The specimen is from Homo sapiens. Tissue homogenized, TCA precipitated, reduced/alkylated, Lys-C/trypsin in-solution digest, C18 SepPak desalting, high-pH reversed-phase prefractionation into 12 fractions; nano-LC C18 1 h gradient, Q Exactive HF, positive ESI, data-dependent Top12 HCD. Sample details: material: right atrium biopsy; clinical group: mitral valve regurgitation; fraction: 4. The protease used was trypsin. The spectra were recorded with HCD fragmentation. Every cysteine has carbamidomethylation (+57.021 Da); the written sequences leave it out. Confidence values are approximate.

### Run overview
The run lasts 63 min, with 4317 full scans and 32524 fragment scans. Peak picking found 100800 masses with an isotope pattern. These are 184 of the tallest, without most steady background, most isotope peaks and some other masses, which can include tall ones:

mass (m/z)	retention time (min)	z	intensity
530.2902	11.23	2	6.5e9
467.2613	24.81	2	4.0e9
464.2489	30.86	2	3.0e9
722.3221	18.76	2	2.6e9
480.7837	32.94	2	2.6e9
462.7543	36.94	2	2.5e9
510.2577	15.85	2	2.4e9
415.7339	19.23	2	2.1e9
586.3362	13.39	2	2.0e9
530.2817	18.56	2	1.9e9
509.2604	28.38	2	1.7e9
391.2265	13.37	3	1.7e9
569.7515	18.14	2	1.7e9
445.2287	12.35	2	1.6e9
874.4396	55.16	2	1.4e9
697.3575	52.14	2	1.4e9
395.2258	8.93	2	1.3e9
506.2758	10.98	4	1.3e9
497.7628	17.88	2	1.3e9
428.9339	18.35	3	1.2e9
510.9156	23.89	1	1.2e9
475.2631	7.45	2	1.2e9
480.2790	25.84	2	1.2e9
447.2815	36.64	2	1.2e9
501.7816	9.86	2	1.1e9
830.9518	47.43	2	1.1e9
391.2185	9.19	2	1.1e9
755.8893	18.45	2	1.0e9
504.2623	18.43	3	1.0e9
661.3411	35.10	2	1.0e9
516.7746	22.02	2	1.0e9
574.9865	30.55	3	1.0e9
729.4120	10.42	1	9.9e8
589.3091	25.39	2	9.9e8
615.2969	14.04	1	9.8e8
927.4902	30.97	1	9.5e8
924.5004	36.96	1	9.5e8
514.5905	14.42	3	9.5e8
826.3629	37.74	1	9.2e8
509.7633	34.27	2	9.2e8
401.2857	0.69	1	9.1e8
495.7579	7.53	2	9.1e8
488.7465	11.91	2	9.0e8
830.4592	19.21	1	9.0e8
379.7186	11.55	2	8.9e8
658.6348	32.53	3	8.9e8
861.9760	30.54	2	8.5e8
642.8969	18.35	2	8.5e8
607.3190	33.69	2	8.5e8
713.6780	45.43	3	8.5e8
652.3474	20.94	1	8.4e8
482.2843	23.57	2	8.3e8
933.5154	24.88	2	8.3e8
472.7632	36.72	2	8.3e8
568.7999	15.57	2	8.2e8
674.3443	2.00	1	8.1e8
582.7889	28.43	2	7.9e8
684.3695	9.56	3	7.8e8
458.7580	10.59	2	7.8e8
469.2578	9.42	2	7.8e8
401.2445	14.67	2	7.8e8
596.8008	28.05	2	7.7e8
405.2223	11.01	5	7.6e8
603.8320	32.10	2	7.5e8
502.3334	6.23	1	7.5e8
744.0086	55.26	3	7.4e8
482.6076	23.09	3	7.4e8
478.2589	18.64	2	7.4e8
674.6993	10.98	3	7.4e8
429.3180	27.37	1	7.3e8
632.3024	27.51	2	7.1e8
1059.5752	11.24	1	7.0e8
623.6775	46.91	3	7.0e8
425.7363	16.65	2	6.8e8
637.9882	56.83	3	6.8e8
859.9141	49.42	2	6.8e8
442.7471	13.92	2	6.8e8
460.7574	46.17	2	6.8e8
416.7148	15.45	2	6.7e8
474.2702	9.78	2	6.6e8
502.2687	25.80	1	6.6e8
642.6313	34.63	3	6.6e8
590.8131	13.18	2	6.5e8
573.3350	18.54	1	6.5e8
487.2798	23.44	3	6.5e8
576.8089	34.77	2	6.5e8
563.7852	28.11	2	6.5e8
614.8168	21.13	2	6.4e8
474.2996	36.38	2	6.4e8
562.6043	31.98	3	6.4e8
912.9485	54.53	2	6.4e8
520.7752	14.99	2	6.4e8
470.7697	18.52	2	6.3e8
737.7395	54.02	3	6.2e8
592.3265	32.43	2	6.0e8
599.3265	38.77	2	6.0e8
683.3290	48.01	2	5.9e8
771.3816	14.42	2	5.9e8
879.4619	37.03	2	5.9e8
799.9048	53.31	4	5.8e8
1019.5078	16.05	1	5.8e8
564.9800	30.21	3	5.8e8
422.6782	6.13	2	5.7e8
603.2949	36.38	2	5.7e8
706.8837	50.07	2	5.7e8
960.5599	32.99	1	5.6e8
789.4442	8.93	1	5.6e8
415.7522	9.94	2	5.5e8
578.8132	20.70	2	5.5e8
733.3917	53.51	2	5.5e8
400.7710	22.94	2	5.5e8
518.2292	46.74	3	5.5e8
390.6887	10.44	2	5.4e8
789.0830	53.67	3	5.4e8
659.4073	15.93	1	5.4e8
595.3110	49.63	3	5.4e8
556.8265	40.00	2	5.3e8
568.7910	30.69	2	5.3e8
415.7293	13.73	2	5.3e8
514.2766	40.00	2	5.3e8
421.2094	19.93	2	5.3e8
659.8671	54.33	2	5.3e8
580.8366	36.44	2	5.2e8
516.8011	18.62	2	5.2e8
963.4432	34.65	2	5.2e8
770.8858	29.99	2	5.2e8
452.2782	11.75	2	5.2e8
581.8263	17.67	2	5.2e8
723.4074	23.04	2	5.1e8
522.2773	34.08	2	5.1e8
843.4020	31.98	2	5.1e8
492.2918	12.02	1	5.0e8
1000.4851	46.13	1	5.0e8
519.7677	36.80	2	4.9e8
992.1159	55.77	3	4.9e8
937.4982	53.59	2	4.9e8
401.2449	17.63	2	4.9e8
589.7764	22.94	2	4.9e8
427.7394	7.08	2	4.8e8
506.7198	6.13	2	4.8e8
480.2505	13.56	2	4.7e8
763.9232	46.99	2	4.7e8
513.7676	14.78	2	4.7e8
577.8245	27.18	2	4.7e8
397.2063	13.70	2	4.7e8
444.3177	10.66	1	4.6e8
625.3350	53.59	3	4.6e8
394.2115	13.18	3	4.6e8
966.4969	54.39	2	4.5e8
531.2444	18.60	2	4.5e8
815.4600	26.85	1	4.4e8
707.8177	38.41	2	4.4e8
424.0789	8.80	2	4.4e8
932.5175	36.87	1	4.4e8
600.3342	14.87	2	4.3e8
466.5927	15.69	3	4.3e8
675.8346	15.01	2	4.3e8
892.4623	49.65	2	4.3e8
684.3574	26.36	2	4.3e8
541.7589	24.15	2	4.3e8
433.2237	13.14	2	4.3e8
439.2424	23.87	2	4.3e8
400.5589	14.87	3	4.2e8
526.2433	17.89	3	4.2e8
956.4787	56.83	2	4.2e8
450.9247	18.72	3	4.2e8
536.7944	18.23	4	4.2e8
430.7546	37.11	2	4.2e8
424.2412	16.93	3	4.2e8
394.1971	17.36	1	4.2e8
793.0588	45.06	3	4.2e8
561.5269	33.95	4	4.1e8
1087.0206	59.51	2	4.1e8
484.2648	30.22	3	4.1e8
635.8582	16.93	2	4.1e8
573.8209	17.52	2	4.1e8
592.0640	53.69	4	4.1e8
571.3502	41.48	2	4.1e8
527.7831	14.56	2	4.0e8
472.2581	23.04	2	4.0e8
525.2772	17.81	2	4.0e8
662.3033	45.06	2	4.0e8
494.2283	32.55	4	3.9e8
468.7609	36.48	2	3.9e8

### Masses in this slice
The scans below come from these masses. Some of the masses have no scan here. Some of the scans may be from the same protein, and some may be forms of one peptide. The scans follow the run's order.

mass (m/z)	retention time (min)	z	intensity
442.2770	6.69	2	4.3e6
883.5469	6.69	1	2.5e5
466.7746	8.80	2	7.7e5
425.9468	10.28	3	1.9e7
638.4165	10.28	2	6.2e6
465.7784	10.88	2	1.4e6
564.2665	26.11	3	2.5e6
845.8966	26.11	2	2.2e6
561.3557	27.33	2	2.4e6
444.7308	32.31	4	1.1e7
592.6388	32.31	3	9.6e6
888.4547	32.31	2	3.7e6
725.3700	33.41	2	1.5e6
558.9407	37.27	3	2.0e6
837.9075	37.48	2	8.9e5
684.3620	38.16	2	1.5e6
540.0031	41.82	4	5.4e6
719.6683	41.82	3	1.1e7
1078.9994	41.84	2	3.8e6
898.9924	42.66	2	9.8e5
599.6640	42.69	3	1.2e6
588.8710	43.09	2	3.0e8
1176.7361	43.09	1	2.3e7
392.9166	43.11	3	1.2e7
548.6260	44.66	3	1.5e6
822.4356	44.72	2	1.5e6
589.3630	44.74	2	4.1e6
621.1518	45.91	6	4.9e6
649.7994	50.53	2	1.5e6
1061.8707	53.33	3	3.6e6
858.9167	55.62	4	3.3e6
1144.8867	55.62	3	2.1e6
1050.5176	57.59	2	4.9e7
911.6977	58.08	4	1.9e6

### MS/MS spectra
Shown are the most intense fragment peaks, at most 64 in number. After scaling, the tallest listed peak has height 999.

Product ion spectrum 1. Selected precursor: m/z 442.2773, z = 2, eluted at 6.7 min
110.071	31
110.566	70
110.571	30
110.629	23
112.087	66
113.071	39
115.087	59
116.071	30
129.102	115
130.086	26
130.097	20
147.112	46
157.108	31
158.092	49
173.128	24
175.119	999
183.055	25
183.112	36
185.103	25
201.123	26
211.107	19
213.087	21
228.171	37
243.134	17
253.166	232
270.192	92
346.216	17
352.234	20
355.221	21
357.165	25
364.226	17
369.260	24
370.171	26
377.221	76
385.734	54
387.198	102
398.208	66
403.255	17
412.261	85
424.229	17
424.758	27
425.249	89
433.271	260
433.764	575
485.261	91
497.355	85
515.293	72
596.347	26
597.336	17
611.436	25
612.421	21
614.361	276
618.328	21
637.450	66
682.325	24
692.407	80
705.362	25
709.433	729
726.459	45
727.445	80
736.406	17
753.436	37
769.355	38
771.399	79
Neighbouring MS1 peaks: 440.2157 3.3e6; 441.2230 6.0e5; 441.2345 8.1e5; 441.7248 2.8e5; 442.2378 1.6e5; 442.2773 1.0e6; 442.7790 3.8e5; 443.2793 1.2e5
Peak identities:
175.12	y1
387.20	y3
515.29	y4
614.36	y5
385.73	y6²⁺
270.19	b2
369.26	b3
497.36	b4
709.43	b6
355.22	b6²⁺
157.11	y1-H2O
158.09	y1-NH3
370.17	y3-NH3
596.35	y5-H2O
597.34	y5-NH3
753.44	y6-NH3
377.22	y6-NH3²⁺
253.17	b2-NH3
352.23	b3-NH3
692.41	b6-NH3
346.22	b6-H2O²⁺
433.27	parent-H2O²⁺
433.76	parent-NH3²⁺
213.09	int(PD)
228.17	int(VK)
112.09	Imm-R-NH3
Putative peptide: IRVKPDR 99%
Source protein: Electron transfer flavoprotein subunit beta (ETFB, P38117)

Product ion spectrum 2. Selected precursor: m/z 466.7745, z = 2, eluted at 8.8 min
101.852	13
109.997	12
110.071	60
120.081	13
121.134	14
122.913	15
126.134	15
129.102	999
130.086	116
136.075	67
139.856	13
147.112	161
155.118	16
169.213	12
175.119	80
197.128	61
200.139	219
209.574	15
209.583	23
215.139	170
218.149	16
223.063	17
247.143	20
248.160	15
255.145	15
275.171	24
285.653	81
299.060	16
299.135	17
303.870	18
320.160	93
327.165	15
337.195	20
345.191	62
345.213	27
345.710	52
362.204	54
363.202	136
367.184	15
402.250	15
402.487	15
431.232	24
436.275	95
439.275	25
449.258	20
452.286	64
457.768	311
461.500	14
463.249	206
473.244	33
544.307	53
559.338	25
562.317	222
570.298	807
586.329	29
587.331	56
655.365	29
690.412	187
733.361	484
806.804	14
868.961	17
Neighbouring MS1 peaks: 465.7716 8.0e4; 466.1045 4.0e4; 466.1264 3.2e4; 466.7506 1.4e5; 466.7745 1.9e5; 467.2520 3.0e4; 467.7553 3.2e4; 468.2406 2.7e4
Peak identities:
147.11	y1
218.15	y2
275.17	y3
362.20	y4
463.25	y5
562.32	y6
690.41	y7
345.71	y7²⁺
402.25	y8²⁺
129.10	y1-H2O
130.09	y1-NH3
200.14	y2-H2O
544.31	y6-H2O
337.20	y7-NH3²⁺
452.29	b4-H2O
215.14	a2
457.77	parent-H2O²⁺
Putative peptide: EIKVTSGAK 99%
Source protein: Ubiquitin domain-containing protein UBFD1 (UBFD1, O14562)

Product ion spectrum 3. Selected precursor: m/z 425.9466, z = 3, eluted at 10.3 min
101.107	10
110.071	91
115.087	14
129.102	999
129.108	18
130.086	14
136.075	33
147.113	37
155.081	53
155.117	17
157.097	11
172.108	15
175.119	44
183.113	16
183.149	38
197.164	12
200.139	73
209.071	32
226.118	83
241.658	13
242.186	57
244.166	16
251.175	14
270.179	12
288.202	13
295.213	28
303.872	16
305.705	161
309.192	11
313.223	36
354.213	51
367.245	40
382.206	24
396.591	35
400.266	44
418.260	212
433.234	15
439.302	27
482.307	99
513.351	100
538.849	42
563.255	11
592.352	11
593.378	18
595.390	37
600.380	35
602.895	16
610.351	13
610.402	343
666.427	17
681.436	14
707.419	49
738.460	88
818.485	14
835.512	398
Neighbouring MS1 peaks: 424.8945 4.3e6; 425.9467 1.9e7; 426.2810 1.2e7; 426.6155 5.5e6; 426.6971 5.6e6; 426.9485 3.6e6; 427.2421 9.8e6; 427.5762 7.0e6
Peak identities:
147.11	y1
244.17	y2
400.27	y3
513.35	y4
610.40	y5
305.71	y5²⁺
681.44	y6
738.46	y7
835.51	y8
418.26	y8²⁺
482.31	y9²⁺
538.85	y10²⁺
602.90	y11²⁺
200.14	b2
313.22	b3
595.39	b6
666.43	b7
129.10	y1-H2O
130.09	y1-NH3
593.38	y5-NH3
818.49	y8-NH3
183.11	b2-NH3
295.21	b3-H2O
155.08	int(PG)
226.12	int(PGA)
242.19	int(KL)
354.21	int(KPGA)
367.25	int(PLR)
592.35	int(PGAPLR)
101.11	Imm-K
Putative peptide: AKLKPGAPLRPK 99%
Source protein: Filamin-A (FLNA, P21333)

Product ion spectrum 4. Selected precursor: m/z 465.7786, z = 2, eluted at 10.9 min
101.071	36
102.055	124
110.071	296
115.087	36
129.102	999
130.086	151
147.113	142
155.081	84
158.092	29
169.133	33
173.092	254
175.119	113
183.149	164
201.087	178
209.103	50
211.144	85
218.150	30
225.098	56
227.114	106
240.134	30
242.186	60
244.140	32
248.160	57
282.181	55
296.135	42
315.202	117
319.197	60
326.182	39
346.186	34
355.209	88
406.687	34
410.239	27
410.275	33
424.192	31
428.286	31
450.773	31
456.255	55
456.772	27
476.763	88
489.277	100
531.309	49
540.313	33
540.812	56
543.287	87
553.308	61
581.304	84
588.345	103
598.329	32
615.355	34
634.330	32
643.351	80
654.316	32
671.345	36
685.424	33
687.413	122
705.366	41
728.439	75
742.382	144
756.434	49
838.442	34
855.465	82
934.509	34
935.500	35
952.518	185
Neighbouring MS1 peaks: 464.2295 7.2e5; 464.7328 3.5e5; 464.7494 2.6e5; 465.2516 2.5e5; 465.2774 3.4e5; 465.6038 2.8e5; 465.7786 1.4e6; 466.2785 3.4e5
Peak identities:
175.12	y1
489.28	y5
588.35	y6
687.41	y7
244.14	b2
643.35	b7
756.43	b8
158.09	y1-NH3
227.11	b2-NH3
326.18	b3-NH3
615.36	a7
728.44	a8
456.77	parent-H2O²⁺
Putative peptide: SRVVGGSLR 90%
Source protein: Tyrosine-protein phosphatase non-receptor type 1 (PTPN1, P18031)
Probably mixed in: GHHEAEIKPLAQSHATK/4 at m/z 464.25, with y1 147.11, y2 248.16, y3 319.20, y4 456.26, y5 543.29, y6 671.35, y7 742.38, y8 855.47, y9 952.52

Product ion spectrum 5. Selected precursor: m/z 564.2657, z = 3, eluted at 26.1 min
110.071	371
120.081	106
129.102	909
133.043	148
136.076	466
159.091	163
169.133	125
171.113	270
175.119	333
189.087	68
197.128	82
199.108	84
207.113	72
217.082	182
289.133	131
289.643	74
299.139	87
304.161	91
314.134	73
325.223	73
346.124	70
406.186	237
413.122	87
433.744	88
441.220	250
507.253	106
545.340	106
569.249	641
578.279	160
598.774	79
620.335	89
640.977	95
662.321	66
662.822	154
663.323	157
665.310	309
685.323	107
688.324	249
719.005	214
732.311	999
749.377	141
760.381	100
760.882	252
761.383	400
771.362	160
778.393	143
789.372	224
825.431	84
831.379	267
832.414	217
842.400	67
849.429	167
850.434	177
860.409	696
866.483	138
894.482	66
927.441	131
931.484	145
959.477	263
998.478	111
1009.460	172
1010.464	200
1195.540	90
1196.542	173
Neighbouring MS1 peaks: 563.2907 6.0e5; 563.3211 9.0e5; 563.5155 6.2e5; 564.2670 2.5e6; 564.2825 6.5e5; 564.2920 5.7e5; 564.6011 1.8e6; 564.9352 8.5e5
Peak identities:
175.12	y1
406.19	y3
569.25	y4
732.31	y5
831.38	y6
688.32	b6
789.37	b7
860.41	b8
959.48	b9
771.36	b7-H2O
842.40	b8-H2O
832.41	a8
931.48	a9
346.12	int(EDT)
133.04	Imm-C(cam)
136.08	Imm-Y
Putative peptide: SLRSEDTAVYYCAR 99%
Source protein: Immunoglobulin heavy variable 1-3 (IGHV1-3, A0A0C4DH29) (or a close relative)

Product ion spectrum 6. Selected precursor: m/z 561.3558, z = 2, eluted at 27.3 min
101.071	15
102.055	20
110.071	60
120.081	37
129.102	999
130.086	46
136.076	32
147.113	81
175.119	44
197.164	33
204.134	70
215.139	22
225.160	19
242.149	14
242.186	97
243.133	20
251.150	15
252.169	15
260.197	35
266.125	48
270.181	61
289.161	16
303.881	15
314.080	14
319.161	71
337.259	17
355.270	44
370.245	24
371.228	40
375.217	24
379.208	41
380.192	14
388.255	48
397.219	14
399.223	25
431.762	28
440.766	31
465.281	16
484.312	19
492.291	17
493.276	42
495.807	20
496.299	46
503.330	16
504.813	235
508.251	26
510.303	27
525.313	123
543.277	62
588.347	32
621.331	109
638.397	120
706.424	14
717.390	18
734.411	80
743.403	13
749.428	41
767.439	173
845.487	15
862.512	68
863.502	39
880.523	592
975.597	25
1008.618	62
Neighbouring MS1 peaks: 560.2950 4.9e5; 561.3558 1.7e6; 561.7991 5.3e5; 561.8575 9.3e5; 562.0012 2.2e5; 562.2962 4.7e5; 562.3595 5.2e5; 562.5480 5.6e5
Peak identities:
147.11	y1
260.20	y2
388.26	y3
525.31	y4
638.40	y5
767.44	y6
880.52	y7
440.77	y7²⁺
1008.62	y8
504.81	y8²⁺
242.19	b2
355.27	b3
484.31	b4
862.51	b7
431.76	b7²⁺
975.60	b8
129.10	y1-H2O
130.09	y1-NH3
370.25	y3-H2O
371.23	y3-NH3
749.43	y6-H2O
375.22	y6-H2O²⁺
863.50	y7-NH3
495.81	y8-H2O²⁺
496.30	y8-NH3²⁺
225.16	b2-NH3
337.26	b3-H2O
845.49	b7-NH3
215.14	int(LE-CO)
242.15	int(QL)
243.13	int(LE)
251.15	int(LH)
266.13	int(HQ)
379.21	int(LHQ)
380.19	int(ELH)
492.29	int(LHQL)
493.28	int(LELH)
508.25	int(ELHQ)
101.07	Imm-Q
102.06	Imm-E
110.07	Imm-H
Putative peptide: IKLELHQLK 99%
Source protein: Mitochondrial calcium uniporter regulator 1 (MCUR1, Q96AQ8)

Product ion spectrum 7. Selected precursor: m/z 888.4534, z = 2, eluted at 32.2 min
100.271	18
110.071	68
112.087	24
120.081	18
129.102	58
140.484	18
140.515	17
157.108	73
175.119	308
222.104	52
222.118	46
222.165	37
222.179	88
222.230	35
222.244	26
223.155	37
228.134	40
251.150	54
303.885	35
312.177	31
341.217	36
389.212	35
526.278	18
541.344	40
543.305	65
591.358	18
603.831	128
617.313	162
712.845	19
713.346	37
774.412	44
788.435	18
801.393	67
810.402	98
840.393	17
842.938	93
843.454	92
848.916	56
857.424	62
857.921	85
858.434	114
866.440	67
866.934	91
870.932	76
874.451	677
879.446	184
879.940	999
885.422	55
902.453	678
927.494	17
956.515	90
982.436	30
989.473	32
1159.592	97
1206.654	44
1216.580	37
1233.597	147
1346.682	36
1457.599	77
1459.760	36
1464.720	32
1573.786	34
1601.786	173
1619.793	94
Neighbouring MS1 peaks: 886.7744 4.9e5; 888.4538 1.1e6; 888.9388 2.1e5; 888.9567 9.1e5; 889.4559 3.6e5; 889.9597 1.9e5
Peak identities:
175.12	y1
312.18	y2
617.31	y5
874.45	y7
989.47	y8
1233.60	y10
1346.68	y11
1459.76	y12
1619.79	y13
810.40	y13²⁺
543.31	b4
902.45	b7
1159.59	b9
1464.72	b12
1601.79	b13
801.39	b13²⁺
157.11	y1-H2O
857.42	y7-NH3
1216.58	y10-NH3
526.28	b4-NH3
885.42	b7-NH3
1573.79	a13
879.45	parent-H2O²⁺
879.94	parent-NH3²⁺
110.07	Imm-H
112.09	Imm-R-NH3
120.08	Imm-F
Putative peptide: RCILPFDKETGFHR 99%
Source protein: SRA stem-loop-interacting RNA-binding protein, mitochondrial (SLIRP, Q9GZT3)

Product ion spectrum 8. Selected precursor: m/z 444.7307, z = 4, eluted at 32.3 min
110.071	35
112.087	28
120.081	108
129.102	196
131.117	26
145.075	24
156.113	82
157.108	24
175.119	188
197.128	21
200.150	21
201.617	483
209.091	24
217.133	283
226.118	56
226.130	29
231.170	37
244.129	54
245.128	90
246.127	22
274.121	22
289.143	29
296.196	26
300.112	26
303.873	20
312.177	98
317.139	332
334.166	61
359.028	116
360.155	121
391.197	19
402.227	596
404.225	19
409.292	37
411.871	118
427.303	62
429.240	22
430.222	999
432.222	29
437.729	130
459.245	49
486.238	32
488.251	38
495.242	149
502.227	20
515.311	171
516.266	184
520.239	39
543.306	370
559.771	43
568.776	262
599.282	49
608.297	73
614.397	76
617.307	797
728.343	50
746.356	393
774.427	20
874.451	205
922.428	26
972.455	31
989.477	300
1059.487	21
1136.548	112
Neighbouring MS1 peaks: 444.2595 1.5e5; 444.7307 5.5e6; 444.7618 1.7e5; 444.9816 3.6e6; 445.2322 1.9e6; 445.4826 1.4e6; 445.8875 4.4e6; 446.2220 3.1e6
Same neutral mass as scan 7, at another charge and at about the same time. Shared peaks include that scan's b4, y1, y2, y7 and y8.
Peak identities:
175.12	y1
312.18	y2
459.25	y3
516.27	y4
746.36	y6
874.45	y7
437.73	y7²⁺
989.48	y8
495.24	y8²⁺
1136.55	y9
568.78	y9²⁺
411.87	y10³⁺
317.14	b2
430.22	b3
543.31	b4
157.11	y1-H2O
728.34	y6-H2O
972.46	y8-NH3
486.24	y8-H2O²⁺
559.77	y9-H2O²⁺
608.30	y10-H2O²⁺
300.11	b2-NH3
289.14	a2
402.23	a3
515.31	a4
217.13	int(PF-CO)
244.13	int(DK)
245.13	int(PF)
246.13	int(CI-CO)
274.12	int(CI)
360.16	int(PFD)
391.20	int(FDK)
488.25	int(PFDK)
520.24	int(FDKE)
110.07	Imm-H
112.09	Imm-R-NH3
120.08	Imm-F
Putative peptide: RCILPFDKETGFHR 99%
Source protein: SRA stem-loop-interacting RNA-binding protein, mitochondrial (SLIRP, Q9GZT3)

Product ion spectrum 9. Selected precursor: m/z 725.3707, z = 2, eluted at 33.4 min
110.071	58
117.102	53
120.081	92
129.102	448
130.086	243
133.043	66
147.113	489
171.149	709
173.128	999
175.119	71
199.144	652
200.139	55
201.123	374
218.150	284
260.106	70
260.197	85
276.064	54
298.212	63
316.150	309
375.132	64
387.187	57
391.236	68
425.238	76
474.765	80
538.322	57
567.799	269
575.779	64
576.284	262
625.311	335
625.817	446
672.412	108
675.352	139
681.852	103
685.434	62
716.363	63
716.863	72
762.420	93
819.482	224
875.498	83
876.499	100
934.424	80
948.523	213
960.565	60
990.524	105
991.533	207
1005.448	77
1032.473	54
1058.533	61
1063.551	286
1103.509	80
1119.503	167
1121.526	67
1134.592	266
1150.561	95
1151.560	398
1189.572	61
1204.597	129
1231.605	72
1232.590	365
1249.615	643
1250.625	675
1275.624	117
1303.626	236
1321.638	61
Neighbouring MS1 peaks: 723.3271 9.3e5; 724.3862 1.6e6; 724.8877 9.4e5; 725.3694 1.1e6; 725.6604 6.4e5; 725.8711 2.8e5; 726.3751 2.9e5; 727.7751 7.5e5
Peak identities:
147.11	y1
218.15	y2
672.41	y6
819.48	y7
948.52	y8
474.77	y8²⁺
1063.55	y9
1134.59	y10
567.80	y10²⁺
1249.62	y11
625.31	y11²⁺
681.85	y12²⁺
201.12	b2
316.15	b3
387.19	b4
934.42	b8
1119.50	b10
1232.59	b11
1303.63	b12
129.10	y1-H2O
130.09	y1-NH3
200.14	y2-H2O
1231.61	y11-H2O
173.13	a2
1204.60	a11
1275.62	a12
716.36	parent-H2O²⁺
716.86	parent-NH3²⁺
120.08	Imm-F
625.82	y11²⁺ iso1
1250.63	y11 iso1
Putative peptide: SLDADEFRQGLAK 99%
Source protein: Calcyphosin (CAPS, Q13938)

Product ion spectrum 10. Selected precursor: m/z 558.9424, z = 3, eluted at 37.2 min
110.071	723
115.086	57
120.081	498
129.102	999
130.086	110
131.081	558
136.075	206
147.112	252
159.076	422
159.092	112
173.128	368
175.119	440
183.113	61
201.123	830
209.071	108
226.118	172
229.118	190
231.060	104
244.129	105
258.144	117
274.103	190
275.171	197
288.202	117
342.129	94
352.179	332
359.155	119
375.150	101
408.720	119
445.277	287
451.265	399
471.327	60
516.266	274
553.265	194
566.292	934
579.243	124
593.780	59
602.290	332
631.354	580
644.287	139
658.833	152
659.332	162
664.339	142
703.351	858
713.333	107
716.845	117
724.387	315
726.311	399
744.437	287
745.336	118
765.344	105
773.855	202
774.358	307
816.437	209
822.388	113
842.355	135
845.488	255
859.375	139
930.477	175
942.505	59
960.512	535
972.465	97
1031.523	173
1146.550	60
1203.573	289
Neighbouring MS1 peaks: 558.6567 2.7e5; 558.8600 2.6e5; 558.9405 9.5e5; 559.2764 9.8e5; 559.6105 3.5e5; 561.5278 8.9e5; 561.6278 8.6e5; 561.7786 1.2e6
Peak identities:
175.12	y1
288.20	y2
451.27	y3
566.29	y4
703.35	y5
352.18	y5²⁺
816.44	y6
408.72	y6²⁺
930.48	y7
1031.52	y8
516.27	y8²⁺
1146.55	y9
1203.57	y10
602.29	y10²⁺
658.83	y11²⁺
773.86	y13²⁺
244.13	b2
359.16	b3
644.29	b6
745.34	b7
859.38	b8
972.47	b9
593.78	y10-NH3²⁺
765.34	y13-NH3²⁺
226.12	b2-H2O
342.13	b3-NH3
842.36	b8-NH3
553.27	parent-NH3³⁺
201.12	int(DL-CO)
229.12	int(DL)
231.06	int(DD)
274.10	int(GDT)
110.07	Imm-H
136.08	Imm-Y
659.33	y11²⁺ iso1
774.36	y13²⁺ iso1
Putative peptide: KDDLGDTNLHDYLR 99%
Source protein: GTPase IMAP family member 4 (GIMAP4, Q9NUV9)

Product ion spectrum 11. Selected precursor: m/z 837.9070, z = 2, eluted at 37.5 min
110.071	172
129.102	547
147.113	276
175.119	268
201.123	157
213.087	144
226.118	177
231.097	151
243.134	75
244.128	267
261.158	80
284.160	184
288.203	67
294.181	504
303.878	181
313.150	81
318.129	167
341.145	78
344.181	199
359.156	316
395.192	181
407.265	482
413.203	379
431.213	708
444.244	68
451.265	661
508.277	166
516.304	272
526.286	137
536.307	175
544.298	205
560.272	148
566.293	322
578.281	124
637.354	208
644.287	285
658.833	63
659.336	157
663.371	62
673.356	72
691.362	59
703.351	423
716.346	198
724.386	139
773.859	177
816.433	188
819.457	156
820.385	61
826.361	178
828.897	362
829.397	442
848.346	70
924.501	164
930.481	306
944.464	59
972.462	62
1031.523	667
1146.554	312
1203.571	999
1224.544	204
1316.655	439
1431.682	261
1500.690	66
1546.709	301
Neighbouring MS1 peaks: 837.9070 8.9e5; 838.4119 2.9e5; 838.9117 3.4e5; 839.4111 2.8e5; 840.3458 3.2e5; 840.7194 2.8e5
Same neutral mass as scan 10, at another charge and at about the same time. Recurring here: scan 10's y5, y6, y7, y8, y9, y10, y11²⁺ and y13²⁺.
Peak identities:
175.12	y1
288.20	y2
451.27	y3
566.29	y4
703.35	y5
816.43	y6
930.48	y7
1031.52	y8
1146.55	y9
1203.57	y10
1316.66	y11
658.83	y11²⁺
1431.68	y12
716.35	y12²⁺
1546.71	y13
773.86	y13²⁺
244.13	b2
359.16	b3
644.29	b6
972.46	b9
1224.54	b11
1500.69	b13
226.12	b2-H2O
341.15	b3-H2O
944.46	a9
828.90	parent-H2O²⁺
829.40	parent-NH3²⁺
110.07	Imm-H
Putative peptide: KDDLGDTNLHDYLR 99%
Source protein: GTPase IMAP family member 4 (GIMAP4, Q9NUV9)

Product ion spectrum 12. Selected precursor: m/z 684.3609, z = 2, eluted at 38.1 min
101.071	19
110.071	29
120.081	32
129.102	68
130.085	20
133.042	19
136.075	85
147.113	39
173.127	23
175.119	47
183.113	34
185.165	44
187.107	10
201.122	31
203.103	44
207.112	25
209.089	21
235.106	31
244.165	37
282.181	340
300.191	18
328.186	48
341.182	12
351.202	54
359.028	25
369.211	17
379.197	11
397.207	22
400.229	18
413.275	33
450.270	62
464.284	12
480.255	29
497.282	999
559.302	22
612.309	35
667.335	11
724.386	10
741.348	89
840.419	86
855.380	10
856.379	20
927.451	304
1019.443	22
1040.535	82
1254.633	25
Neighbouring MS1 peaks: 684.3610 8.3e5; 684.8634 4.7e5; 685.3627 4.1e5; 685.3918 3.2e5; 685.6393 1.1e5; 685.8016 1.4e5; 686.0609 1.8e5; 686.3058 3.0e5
Peak identities:
175.12	y1
400.23	y3
497.28	y4
612.31	y5
741.35	y6
840.42	y7
1254.63	y11
201.12	b2
300.19	b3
413.28	b4
480.26	y4-NH3
183.11	b2-H2O
282.18	b3-H2O
173.13	a2
187.11	int(SV)
328.19	int(VIS(+27.99))
101.07	Imm-Q
Putative peptide: LSVIS(+27.99)VEDPPQR 25% / LS(+27.99)VISVEDPPQR 10%
The fragments leave the site open.
Source protein: Electron transfer flavoprotein subunit beta (ETFB, P38117), if the peptide is right

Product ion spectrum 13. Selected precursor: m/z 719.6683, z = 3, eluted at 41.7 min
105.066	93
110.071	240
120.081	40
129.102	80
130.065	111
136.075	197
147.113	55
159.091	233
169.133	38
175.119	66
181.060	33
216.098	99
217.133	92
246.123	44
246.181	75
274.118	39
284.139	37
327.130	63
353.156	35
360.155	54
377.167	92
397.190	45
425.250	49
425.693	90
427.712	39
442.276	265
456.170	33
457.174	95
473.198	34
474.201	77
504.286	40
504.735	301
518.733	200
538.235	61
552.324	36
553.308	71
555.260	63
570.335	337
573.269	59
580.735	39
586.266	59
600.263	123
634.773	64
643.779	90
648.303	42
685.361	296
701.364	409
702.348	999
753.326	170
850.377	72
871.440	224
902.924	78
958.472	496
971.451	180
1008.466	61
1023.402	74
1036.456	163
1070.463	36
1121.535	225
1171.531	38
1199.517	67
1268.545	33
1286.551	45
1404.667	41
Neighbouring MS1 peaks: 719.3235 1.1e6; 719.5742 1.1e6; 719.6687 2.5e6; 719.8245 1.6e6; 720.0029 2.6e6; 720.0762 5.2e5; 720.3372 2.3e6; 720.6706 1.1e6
Peak identities:
175.12	y1
442.28	y4
570.34	y5
685.36	y6
871.44	y7
958.47	y8
1121.54	y9
1404.67	y11
902.92	y14²⁺
971.45	y15²⁺
216.10	b2
353.16	b3
753.33	b6
377.17	b6²⁺
850.38	b7
425.69	b7²⁺
1036.46	b8
518.73	b8²⁺
1199.52	b9
600.26	b9²⁺
1286.55	b10
643.78	b10²⁺
425.25	y4-NH3
553.31	y5-NH3
427.71	y7-NH3²⁺
1268.55	b10-H2O
634.77	b10-H2O²⁺
1008.47	a8
1171.53	a9
246.12	int(SW-CO)
274.12	int(SW)
284.14	int(PW)
538.24	int(HERD)
110.07	Imm-H
136.08	Imm-Y
159.09	Imm-W
Putative peptide: SQHERDPWYSWDQPGLR 99%
Source protein: NADH dehydrogenase [ubiquinone] 1 beta subcomplex subunit 8, mitochondrial (NDUFB8, O95169)

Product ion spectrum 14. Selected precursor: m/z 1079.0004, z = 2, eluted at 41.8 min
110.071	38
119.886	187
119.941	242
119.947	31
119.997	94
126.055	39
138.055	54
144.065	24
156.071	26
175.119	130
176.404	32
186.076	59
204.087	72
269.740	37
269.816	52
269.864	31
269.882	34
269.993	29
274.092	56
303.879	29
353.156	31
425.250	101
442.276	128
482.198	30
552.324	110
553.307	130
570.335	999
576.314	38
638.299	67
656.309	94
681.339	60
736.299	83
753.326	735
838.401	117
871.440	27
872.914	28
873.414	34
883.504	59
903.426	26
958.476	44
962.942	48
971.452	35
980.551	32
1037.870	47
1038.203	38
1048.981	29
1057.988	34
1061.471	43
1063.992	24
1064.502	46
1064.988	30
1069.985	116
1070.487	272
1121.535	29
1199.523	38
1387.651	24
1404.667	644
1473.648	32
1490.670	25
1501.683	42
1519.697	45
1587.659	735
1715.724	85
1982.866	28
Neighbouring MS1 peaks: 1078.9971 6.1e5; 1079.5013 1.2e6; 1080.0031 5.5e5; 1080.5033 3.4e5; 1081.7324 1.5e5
Same neutral mass as scan 13, in a different charge state and at about the same time. Shared peaks include scan 13's y1, y4, y5, y7, y8, y9, y11 and y15²⁺.
Peak identities:
175.12	y1
442.28	y4
570.34	y5
871.44	y7
958.48	y8
1121.54	y9
1404.67	y11
1519.70	y12
838.40	y13²⁺
971.45	y15²⁺
353.16	b3
482.20	b4
638.30	b5
753.33	b6
1199.52	b9
1587.66	b12
1715.72	b13
1982.87	b16
425.25	y4-NH3
553.31	y5-NH3
1387.65	y11-NH3
1501.68	y12-H2O
962.94	y15-NH3²⁺
736.30	b6-NH3
1069.99	parent-H2O²⁺
1070.49	parent-NH3²⁺
110.07	Imm-H
Putative peptide: SQHERDPWYSWDQPGLR 99%
Source protein: NADH dehydrogenase [ubiquinone] 1 beta subcomplex subunit 8, mitochondrial (NDUFB8, O95169)

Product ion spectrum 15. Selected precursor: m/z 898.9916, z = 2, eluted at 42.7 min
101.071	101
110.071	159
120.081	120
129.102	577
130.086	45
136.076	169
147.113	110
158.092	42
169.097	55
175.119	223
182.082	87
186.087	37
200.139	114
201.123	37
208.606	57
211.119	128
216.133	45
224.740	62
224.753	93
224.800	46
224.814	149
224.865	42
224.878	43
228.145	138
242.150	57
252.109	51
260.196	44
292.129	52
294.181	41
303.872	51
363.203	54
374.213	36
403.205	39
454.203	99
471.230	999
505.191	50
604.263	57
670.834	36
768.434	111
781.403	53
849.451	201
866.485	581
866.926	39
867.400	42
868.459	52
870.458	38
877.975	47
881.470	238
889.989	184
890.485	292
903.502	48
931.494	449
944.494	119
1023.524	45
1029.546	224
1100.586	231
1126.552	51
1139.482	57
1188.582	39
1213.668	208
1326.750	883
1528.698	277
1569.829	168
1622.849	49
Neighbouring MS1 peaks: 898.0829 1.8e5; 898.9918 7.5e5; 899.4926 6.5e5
Peak identities:
175.12	y1
403.21	y4
866.49	y9
1029.55	y10
1100.59	y11
1213.67	y12
1326.75	y13
1569.83	y16
228.15	b2
471.23	b5
768.43	b8
931.49	b9
1622.85	b17
158.09	y1-NH3
849.45	y9-NH3
211.12	b2-NH3
454.20	b5-NH3
903.50	a9
889.99	parent-H2O²⁺
890.49	parent-NH3²⁺
186.09	int(AGG)
294.18	int(PPV)
136.08	Imm-Y
Putative peptide: ARGADILAYPPVVAGGNR 90%
Source protein: Xaa-Pro aminopeptidase 3 (XPNPEP3, Q9NQH7)

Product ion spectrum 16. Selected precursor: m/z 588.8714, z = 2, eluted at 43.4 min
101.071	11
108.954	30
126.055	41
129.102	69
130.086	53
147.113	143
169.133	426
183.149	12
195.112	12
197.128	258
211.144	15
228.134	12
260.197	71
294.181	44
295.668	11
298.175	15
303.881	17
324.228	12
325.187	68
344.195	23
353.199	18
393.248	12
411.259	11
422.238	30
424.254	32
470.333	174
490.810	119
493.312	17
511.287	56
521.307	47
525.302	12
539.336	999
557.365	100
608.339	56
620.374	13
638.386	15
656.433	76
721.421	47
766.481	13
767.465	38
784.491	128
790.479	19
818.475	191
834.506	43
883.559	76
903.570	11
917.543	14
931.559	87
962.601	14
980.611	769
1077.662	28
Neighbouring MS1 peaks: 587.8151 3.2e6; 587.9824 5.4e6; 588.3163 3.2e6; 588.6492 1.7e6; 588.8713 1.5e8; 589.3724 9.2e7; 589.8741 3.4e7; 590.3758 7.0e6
Peak identities:
147.11	y1
260.20	y2
470.33	y4
557.37	y5
656.43	y6
784.49	y7
883.56	y8
980.61	y9
490.81	y9²⁺
1077.66	y10
539.34	y10²⁺
197.13	b2
294.18	b3
393.25	b4
521.31	b5
620.37	b6
917.54	b9
129.10	y1-H2O
130.09	y1-NH3
766.48	y7-H2O
767.47	y7-NH3
962.60	y9-H2O
169.13	a2
493.31	a5
183.15	int(PL-CO)
195.11	int(PP)
211.14	int(PL)
228.13	int(VQ)
298.18	int(SPL)
324.23	int(PLI)
325.19	int(PVQ)
411.26	int(SPLI)
422.24	int(PPVQ)
424.25	int(PVQV)
511.29	int(PVQVS)
608.34	int(PPVQVS)
101.07	Imm-Q
Putative peptide: VPPVQVSPLIK 99%
Source protein: ATP synthase F(0) complex subunit e, mitochondrial (ATP5ME, P56385)

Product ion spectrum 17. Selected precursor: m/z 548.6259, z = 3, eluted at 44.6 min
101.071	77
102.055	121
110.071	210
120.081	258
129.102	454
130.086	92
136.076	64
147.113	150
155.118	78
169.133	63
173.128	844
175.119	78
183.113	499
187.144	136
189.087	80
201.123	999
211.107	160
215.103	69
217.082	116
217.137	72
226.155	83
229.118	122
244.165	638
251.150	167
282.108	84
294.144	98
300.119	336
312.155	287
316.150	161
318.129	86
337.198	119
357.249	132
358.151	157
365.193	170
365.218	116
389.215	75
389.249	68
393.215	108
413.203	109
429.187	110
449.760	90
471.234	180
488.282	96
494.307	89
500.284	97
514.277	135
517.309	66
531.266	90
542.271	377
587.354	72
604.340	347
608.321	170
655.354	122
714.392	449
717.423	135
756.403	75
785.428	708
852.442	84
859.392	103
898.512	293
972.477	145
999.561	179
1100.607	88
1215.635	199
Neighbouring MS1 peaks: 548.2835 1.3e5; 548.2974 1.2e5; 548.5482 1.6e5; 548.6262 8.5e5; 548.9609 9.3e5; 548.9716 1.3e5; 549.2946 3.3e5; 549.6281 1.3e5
Peak identities:
147.11	y1
244.17	y2
357.25	y3
494.31	y4
714.39	y6
785.43	y7
393.22	y7²⁺
898.51	y8
449.76	y8²⁺
999.56	y9
500.28	y9²⁺
1100.61	y10
1215.64	y11
608.32	y11²⁺
229.12	b2
129.10	y1-H2O
130.09	y1-NH3
226.16	y2-H2O
211.11	b2-H2O
312.16	b3-H2O
102.06	a1
201.12	a2
189.09	int(DT-CO)
215.10	int(VD)
217.08	int(DT)
251.15	int(HL)
300.12	int(DTT-H2O)
316.15	int(TVD)
318.13	int(DTT)
358.15	int(GYH)
429.19	int(AGYH)
471.23	int(GYHL)
110.07	Imm-H
136.08	Imm-Y
Putative peptide: EVTVDTTLAGYHLPK 99%
Source protein: Cytochrome P450 2J2 (CYP2J2, P51589)

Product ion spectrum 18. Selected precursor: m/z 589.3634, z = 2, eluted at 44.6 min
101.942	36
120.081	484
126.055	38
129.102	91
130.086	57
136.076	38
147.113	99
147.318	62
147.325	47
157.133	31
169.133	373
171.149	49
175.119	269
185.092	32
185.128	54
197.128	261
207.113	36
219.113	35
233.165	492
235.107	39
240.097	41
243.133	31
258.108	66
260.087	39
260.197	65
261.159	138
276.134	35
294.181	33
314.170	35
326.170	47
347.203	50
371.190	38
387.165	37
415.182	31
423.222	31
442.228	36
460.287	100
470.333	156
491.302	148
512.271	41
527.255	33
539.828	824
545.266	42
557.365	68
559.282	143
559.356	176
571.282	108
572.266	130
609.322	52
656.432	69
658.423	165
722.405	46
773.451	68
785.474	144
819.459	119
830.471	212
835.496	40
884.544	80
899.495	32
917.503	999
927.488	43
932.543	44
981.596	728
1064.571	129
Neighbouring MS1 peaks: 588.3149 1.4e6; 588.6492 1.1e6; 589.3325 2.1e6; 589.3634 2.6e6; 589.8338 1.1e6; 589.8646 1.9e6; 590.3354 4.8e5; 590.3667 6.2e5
Relative to scan 16, this peptide measures about 0.98 Da heavier. Recurring here: that scan's b2, b3, y1, y2, y4, y5 and y6. Shifted by that mass, divided by the ion's charge: that scan's y7 to 785.47, y8 to 884.54, y9 to 981.60, y9²⁺ to 491.30, y10²⁺ to 539.83.
Peak identities:
147.11	y1
260.20	y2
470.33	y4
557.37	y5
656.43	y6
785.47	y7
884.54	y8
981.60	y9
491.30	y9²⁺
539.83	y10²⁺
197.13	b2
294.18	b3
129.10	y1-H2O
130.09	y1-NH3
169.13	a2
326.17	int(PVQ(+0.98))
423.22	int(PPVQ(+0.98))
512.27	int(PVQ(+0.98)VS)
609.32	int(PPVQ(+0.98)VS)
Putative peptide: VPPVQ(+0.98)VSPLIK 99%
Source protein: ATP synthase F(0) complex subunit e, mitochondrial (ATP5ME, P56385)

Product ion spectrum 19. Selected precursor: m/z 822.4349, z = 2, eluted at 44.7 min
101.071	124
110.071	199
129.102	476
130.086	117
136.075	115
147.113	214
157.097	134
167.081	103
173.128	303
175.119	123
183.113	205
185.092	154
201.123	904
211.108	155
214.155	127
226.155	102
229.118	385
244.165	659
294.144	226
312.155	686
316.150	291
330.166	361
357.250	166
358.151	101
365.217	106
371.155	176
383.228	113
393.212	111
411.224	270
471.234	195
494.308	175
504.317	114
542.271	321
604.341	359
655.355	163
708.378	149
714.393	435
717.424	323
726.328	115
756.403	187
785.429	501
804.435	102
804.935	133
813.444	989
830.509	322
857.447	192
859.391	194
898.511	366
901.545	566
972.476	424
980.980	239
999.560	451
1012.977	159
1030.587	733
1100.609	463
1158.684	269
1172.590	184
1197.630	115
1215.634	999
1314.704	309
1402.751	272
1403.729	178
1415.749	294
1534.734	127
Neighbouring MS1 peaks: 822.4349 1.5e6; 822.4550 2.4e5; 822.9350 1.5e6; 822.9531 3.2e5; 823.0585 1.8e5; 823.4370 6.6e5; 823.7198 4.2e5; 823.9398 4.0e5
The same neutral mass as scan 17, in a different charge state and at about the same time. Shared peaks include scan 17's y3, y4, y6, y7, y8, y9, y10 and y11.
Peak identities:
147.11	y1
244.17	y2
357.25	y3
494.31	y4
714.39	y6
785.43	y7
898.51	y8
999.56	y9
1100.61	y10
1215.63	y11
1314.70	y12
1415.75	y13
708.38	y13²⁺
229.12	b2
330.17	b3
129.10	y1-H2O
130.09	y1-NH3
226.16	y2-H2O
1197.63	y11-H2O
211.11	b2-H2O
312.16	b3-H2O
411.22	b4-H2O
201.12	a2
316.15	int(TVD)
358.15	int(GYH)
471.23	int(GYHL)
110.07	Imm-H
136.08	Imm-Y
Putative peptide: EVTVDTTLAGYHLPK 99%
Source protein: Cytochrome P450 2J2 (CYP2J2, P51589)

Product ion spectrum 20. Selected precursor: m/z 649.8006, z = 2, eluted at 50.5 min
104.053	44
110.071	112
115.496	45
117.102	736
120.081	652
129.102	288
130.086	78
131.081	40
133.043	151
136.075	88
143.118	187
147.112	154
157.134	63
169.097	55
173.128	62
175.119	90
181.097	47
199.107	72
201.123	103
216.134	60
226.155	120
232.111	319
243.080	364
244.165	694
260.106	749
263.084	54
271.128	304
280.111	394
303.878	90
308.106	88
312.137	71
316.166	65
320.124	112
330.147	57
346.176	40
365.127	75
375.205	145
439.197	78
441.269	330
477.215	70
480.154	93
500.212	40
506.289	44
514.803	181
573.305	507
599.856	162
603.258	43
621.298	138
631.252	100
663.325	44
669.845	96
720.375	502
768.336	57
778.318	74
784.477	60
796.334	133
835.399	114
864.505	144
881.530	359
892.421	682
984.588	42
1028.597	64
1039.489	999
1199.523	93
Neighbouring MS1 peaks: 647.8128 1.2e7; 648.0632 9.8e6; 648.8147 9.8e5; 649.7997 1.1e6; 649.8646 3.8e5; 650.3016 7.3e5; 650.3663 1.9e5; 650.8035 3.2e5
Peak identities:
147.11	y1
244.17	y2
375.21	y3
573.31	y5
720.38	y6
835.40	y7
892.42	y8
1039.49	y9
1199.52	y10
260.11	b2
129.10	y1-H2O
130.09	y1-NH3
226.16	y2-H2O
232.11	a2
181.10	int(PT-H2O)
199.11	int(PT)
280.11	int(CF-CO)
308.11	int(CF)
312.14	int(PTM-H2O)
320.12	int(FGD)
330.15	int(PTM)
346.18	int(FPT)
365.13	int(CFG)
477.22	int(FPTM)
480.15	int(CFGD)
104.05	Imm-M
120.08	Imm-F
133.04	Imm-C(cam)
Putative peptide: VCFGDFPTMPK 99%
Source protein: Zinc phosphodiesterase ELAC protein 2 (ELAC2, Q9BQ52)

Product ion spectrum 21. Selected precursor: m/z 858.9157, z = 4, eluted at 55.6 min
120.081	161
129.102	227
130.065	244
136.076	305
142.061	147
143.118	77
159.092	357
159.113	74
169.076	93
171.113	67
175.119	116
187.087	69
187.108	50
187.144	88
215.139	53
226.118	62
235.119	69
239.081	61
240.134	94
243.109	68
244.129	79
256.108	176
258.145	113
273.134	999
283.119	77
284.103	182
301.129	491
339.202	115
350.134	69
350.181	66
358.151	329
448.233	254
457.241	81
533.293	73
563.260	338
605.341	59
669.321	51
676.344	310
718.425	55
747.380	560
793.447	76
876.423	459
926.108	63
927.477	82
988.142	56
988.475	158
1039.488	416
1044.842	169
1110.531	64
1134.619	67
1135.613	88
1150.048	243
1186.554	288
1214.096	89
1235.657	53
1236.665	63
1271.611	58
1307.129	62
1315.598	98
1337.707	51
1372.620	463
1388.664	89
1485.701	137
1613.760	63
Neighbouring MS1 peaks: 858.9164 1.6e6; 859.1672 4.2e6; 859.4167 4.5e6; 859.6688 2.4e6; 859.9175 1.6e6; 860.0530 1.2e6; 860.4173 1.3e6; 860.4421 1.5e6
Peak identities:
175.12	y1
448.23	y3
563.26	y4
676.34	y5
747.38	y6
876.42	y7
1039.49	y8
1186.55	y9
1315.60	y10
1372.62	y11
1485.70	y12
1613.76	y13
1150.05	y19²⁺
1214.10	y20²⁺
1271.61	y21²⁺
1307.13	y22²⁺
1388.66	y23²⁺
926.11	y23³⁺
988.14	y25³⁺
1044.84	y27³⁺
301.13	b2
358.15	b3
283.12	b2-H2O
284.10	b2-NH3
273.13	a2
143.12	int(GL-CO)
159.11	int(SV-CO)
171.11	int(GL)
187.11	int(SV)
240.13	int(KE-H2O)
244.13	int(DK)
258.15	int(KE)
350.13	int(YAD)
120.08	Imm-F
136.08	Imm-Y
159.09	Imm-W
988.48	y25³⁺ iso1
Putative peptide: NWGLSVYADKPETTKEQLGEFYEALDCLR 99%
Source protein: Alpha-1-acid glycoprotein 1 (ORM1, P02763)

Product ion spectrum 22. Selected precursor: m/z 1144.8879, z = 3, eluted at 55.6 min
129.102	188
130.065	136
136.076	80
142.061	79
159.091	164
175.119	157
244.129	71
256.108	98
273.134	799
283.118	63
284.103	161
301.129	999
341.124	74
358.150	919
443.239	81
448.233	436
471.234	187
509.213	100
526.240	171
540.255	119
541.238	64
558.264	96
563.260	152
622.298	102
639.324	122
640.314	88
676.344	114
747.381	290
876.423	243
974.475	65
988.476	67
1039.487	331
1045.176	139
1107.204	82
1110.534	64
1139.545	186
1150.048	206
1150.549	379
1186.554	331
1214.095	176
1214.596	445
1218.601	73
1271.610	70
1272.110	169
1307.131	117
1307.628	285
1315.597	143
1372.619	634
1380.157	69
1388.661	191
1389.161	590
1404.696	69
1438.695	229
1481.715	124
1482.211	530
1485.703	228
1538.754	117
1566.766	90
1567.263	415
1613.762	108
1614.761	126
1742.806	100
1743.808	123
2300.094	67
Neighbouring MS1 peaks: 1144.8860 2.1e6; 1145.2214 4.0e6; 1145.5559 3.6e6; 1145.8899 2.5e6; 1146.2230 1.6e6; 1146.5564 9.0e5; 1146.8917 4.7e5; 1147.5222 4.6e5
Same neutral mass as scan 21, at another charge and at about the same time. Shared peaks include that scan's y11, y12, y13, y19²⁺, y20²⁺, y21²⁺, y22²⁺ and y23²⁺.
Peak identities:
175.12	y1
448.23	y3
563.26	y4
676.34	y5
747.38	y6
876.42	y7
1039.49	y8
1186.55	y9
1315.60	y10
1372.62	y11
1485.70	y12
1613.76	y13
1742.81	y14
1150.05	y19²⁺
1214.10	y20²⁺
1271.61	y21²⁺
1307.13	y22²⁺
1388.66	y23²⁺
1481.72	y25²⁺
1566.77	y27²⁺
301.13	b2
358.15	b3
471.23	b4
558.26	b5
974.48	b17²⁺
1380.16	y23-NH3²⁺
283.12	b2-H2O
284.10	b2-NH3
341.12	b3-NH3
540.26	b5-H2O
541.24	b5-NH3
639.32	b6-H2O
640.31	b6-NH3
273.13	a2
443.24	a4
244.13	int(DK)
136.08	Imm-Y
159.09	Imm-W
1150.55	y19²⁺ iso1
1214.60	y20²⁺ iso1
1272.11	y21²⁺ iso1
1307.63	y22²⁺ iso1
1389.16	y23²⁺ iso1
1614.76	y13 iso1
1743.81	y14 iso1
Putative peptide: NWGLSVYADKPETTKEQLGEFYEALDCLR 99%
Source protein: Alpha-1-acid glycoprotein 1 (ORM1, P02763)

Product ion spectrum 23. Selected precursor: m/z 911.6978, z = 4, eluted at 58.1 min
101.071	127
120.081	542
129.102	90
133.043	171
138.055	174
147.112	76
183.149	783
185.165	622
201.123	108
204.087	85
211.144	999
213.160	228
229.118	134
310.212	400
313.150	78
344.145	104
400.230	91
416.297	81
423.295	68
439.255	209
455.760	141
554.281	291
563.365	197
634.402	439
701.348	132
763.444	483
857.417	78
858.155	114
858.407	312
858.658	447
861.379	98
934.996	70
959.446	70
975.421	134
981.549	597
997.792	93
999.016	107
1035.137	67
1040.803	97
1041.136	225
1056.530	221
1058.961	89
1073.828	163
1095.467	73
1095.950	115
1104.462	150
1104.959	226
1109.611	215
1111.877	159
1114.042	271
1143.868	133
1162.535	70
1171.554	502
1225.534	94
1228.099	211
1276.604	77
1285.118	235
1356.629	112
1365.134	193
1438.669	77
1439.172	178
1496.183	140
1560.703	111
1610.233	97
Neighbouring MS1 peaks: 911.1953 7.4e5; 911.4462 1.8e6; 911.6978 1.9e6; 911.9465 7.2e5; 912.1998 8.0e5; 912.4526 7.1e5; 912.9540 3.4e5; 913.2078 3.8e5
Peak identities:
147.11	y1
416.30	y3
563.37	y4
634.40	y5
763.44	y6
455.76	y7²⁺
981.55	y8
1109.61	y9
999.02	y16²⁺
1056.53	y17²⁺
1114.04	y18²⁺
1171.55	y19²⁺
1228.10	y20²⁺
1285.12	y21²⁺
1365.13	y22²⁺
1438.67	y23²⁺
959.45	y23³⁺
1496.18	y24²⁺
997.79	y24³⁺
1560.70	y25²⁺
1040.80	y25³⁺
1610.23	y26²⁺
1073.83	y26³⁺
1143.87	y28³⁺
858.16	y28⁴⁺
213.16	b2
310.21	b3
423.30	b4
129.10	y1-H2O
1276.60	y21-NH3²⁺
1356.63	y22-NH3²⁺
185.17	a2
183.15	int(PL-CO)
201.12	int(VE-CO)
211.14	int(PL)
229.12	int(VE)
344.15	int(VED)
439.26	int(PLVE)
554.28	int(PLVED)
701.35	int(PLVEDF)
101.07	Imm-Q
120.08	Imm-F
133.04	Imm-C(cam)
858.41	y28⁴⁺ iso1
858.66	y28⁴⁺ iso2
1041.14	y25³⁺ iso1
1439.17	y23²⁺ iso1
Putative peptide: LVPLVEDFCNLDDDELRESCLQAFEAFLRK with an M+2 precursor 99%
Source protein: Cullin-associated NEDD8-dissociated protein 2 (CAND2, O75155)

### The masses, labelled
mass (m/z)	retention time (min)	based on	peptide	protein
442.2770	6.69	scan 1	IRVKPDR	ETFB
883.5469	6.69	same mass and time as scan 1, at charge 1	IRVKPDR	ETFB
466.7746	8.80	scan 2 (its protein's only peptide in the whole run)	EIKVTSGAK	UBFD1 (rests on one peptide)
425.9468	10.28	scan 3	AKLKPGAPLRPK	FLNA
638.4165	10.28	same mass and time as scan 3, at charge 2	AKLKPGAPLRPK	FLNA
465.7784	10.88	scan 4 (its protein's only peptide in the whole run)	SRVVGGSLR	PTPN1 (rests on one peptide)
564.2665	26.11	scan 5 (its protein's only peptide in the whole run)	SLRSEDTAVYYCAR	IGHV1-3 (or a close relative) (rests on one peptide)
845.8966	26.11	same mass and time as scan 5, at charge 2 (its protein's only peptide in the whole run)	SLRSEDTAVYYCAR	IGHV1-3 (or a close relative) (rests on one peptide)
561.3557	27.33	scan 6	IKLELHQLK	MCUR1
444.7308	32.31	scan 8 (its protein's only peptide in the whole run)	RCILPFDKETGFHR	SLIRP (rests on one peptide)
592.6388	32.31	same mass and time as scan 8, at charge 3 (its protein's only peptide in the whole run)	RCILPFDKETGFHR	SLIRP (rests on one peptide)
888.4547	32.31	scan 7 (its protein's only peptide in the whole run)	RCILPFDKETGFHR	SLIRP (rests on one peptide)
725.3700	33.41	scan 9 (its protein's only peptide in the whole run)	SLDADEFRQGLAK	CAPS (rests on one peptide)
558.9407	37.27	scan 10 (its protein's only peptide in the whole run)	KDDLGDTNLHDYLR	GIMAP4 (rests on one peptide)
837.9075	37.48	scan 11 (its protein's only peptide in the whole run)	KDDLGDTNLHDYLR	GIMAP4 (rests on one peptide)
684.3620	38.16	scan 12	LSVIS(+27.99)VEDPPQR (only a guess)	ETFB, if the peptide is right
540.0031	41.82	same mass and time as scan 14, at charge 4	SQHERDPWYSWDQPGLR	NDUFB8
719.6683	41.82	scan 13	SQHERDPWYSWDQPGLR	NDUFB8
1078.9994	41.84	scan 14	SQHERDPWYSWDQPGLR	NDUFB8
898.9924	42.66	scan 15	ARGADILAYPPVVAGGNR	XPNPEP3
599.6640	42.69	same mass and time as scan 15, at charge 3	ARGADILAYPPVVAGGNR	XPNPEP3
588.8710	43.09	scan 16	VPPVQVSPLIK	ATP5ME
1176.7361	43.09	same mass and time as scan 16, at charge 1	VPPVQVSPLIK	ATP5ME
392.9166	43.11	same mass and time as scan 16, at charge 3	VPPVQVSPLIK	ATP5ME
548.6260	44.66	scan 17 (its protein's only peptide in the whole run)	EVTVDTTLAGYHLPK	CYP2J2 (rests on one peptide)
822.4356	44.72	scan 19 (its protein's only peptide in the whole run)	EVTVDTTLAGYHLPK	CYP2J2 (rests on one peptide)
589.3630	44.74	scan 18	VPPVQ(+0.98)VSPLIK	ATP5ME
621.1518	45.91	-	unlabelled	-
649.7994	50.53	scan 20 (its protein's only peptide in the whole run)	VCFGDFPTMPK	ELAC2 (rests on one peptide)
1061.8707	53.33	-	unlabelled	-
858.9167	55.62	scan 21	NWGLSVYADKPETTKEQLGEFYEALDCLR	ORM1
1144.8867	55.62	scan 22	NWGLSVYADKPETTKEQLGEFYEALDCLR	ORM1
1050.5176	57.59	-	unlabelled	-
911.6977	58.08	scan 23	LVPLVEDFCNLDDDELRESCLQAFEAFLRK with an M+2 precursor	CAND2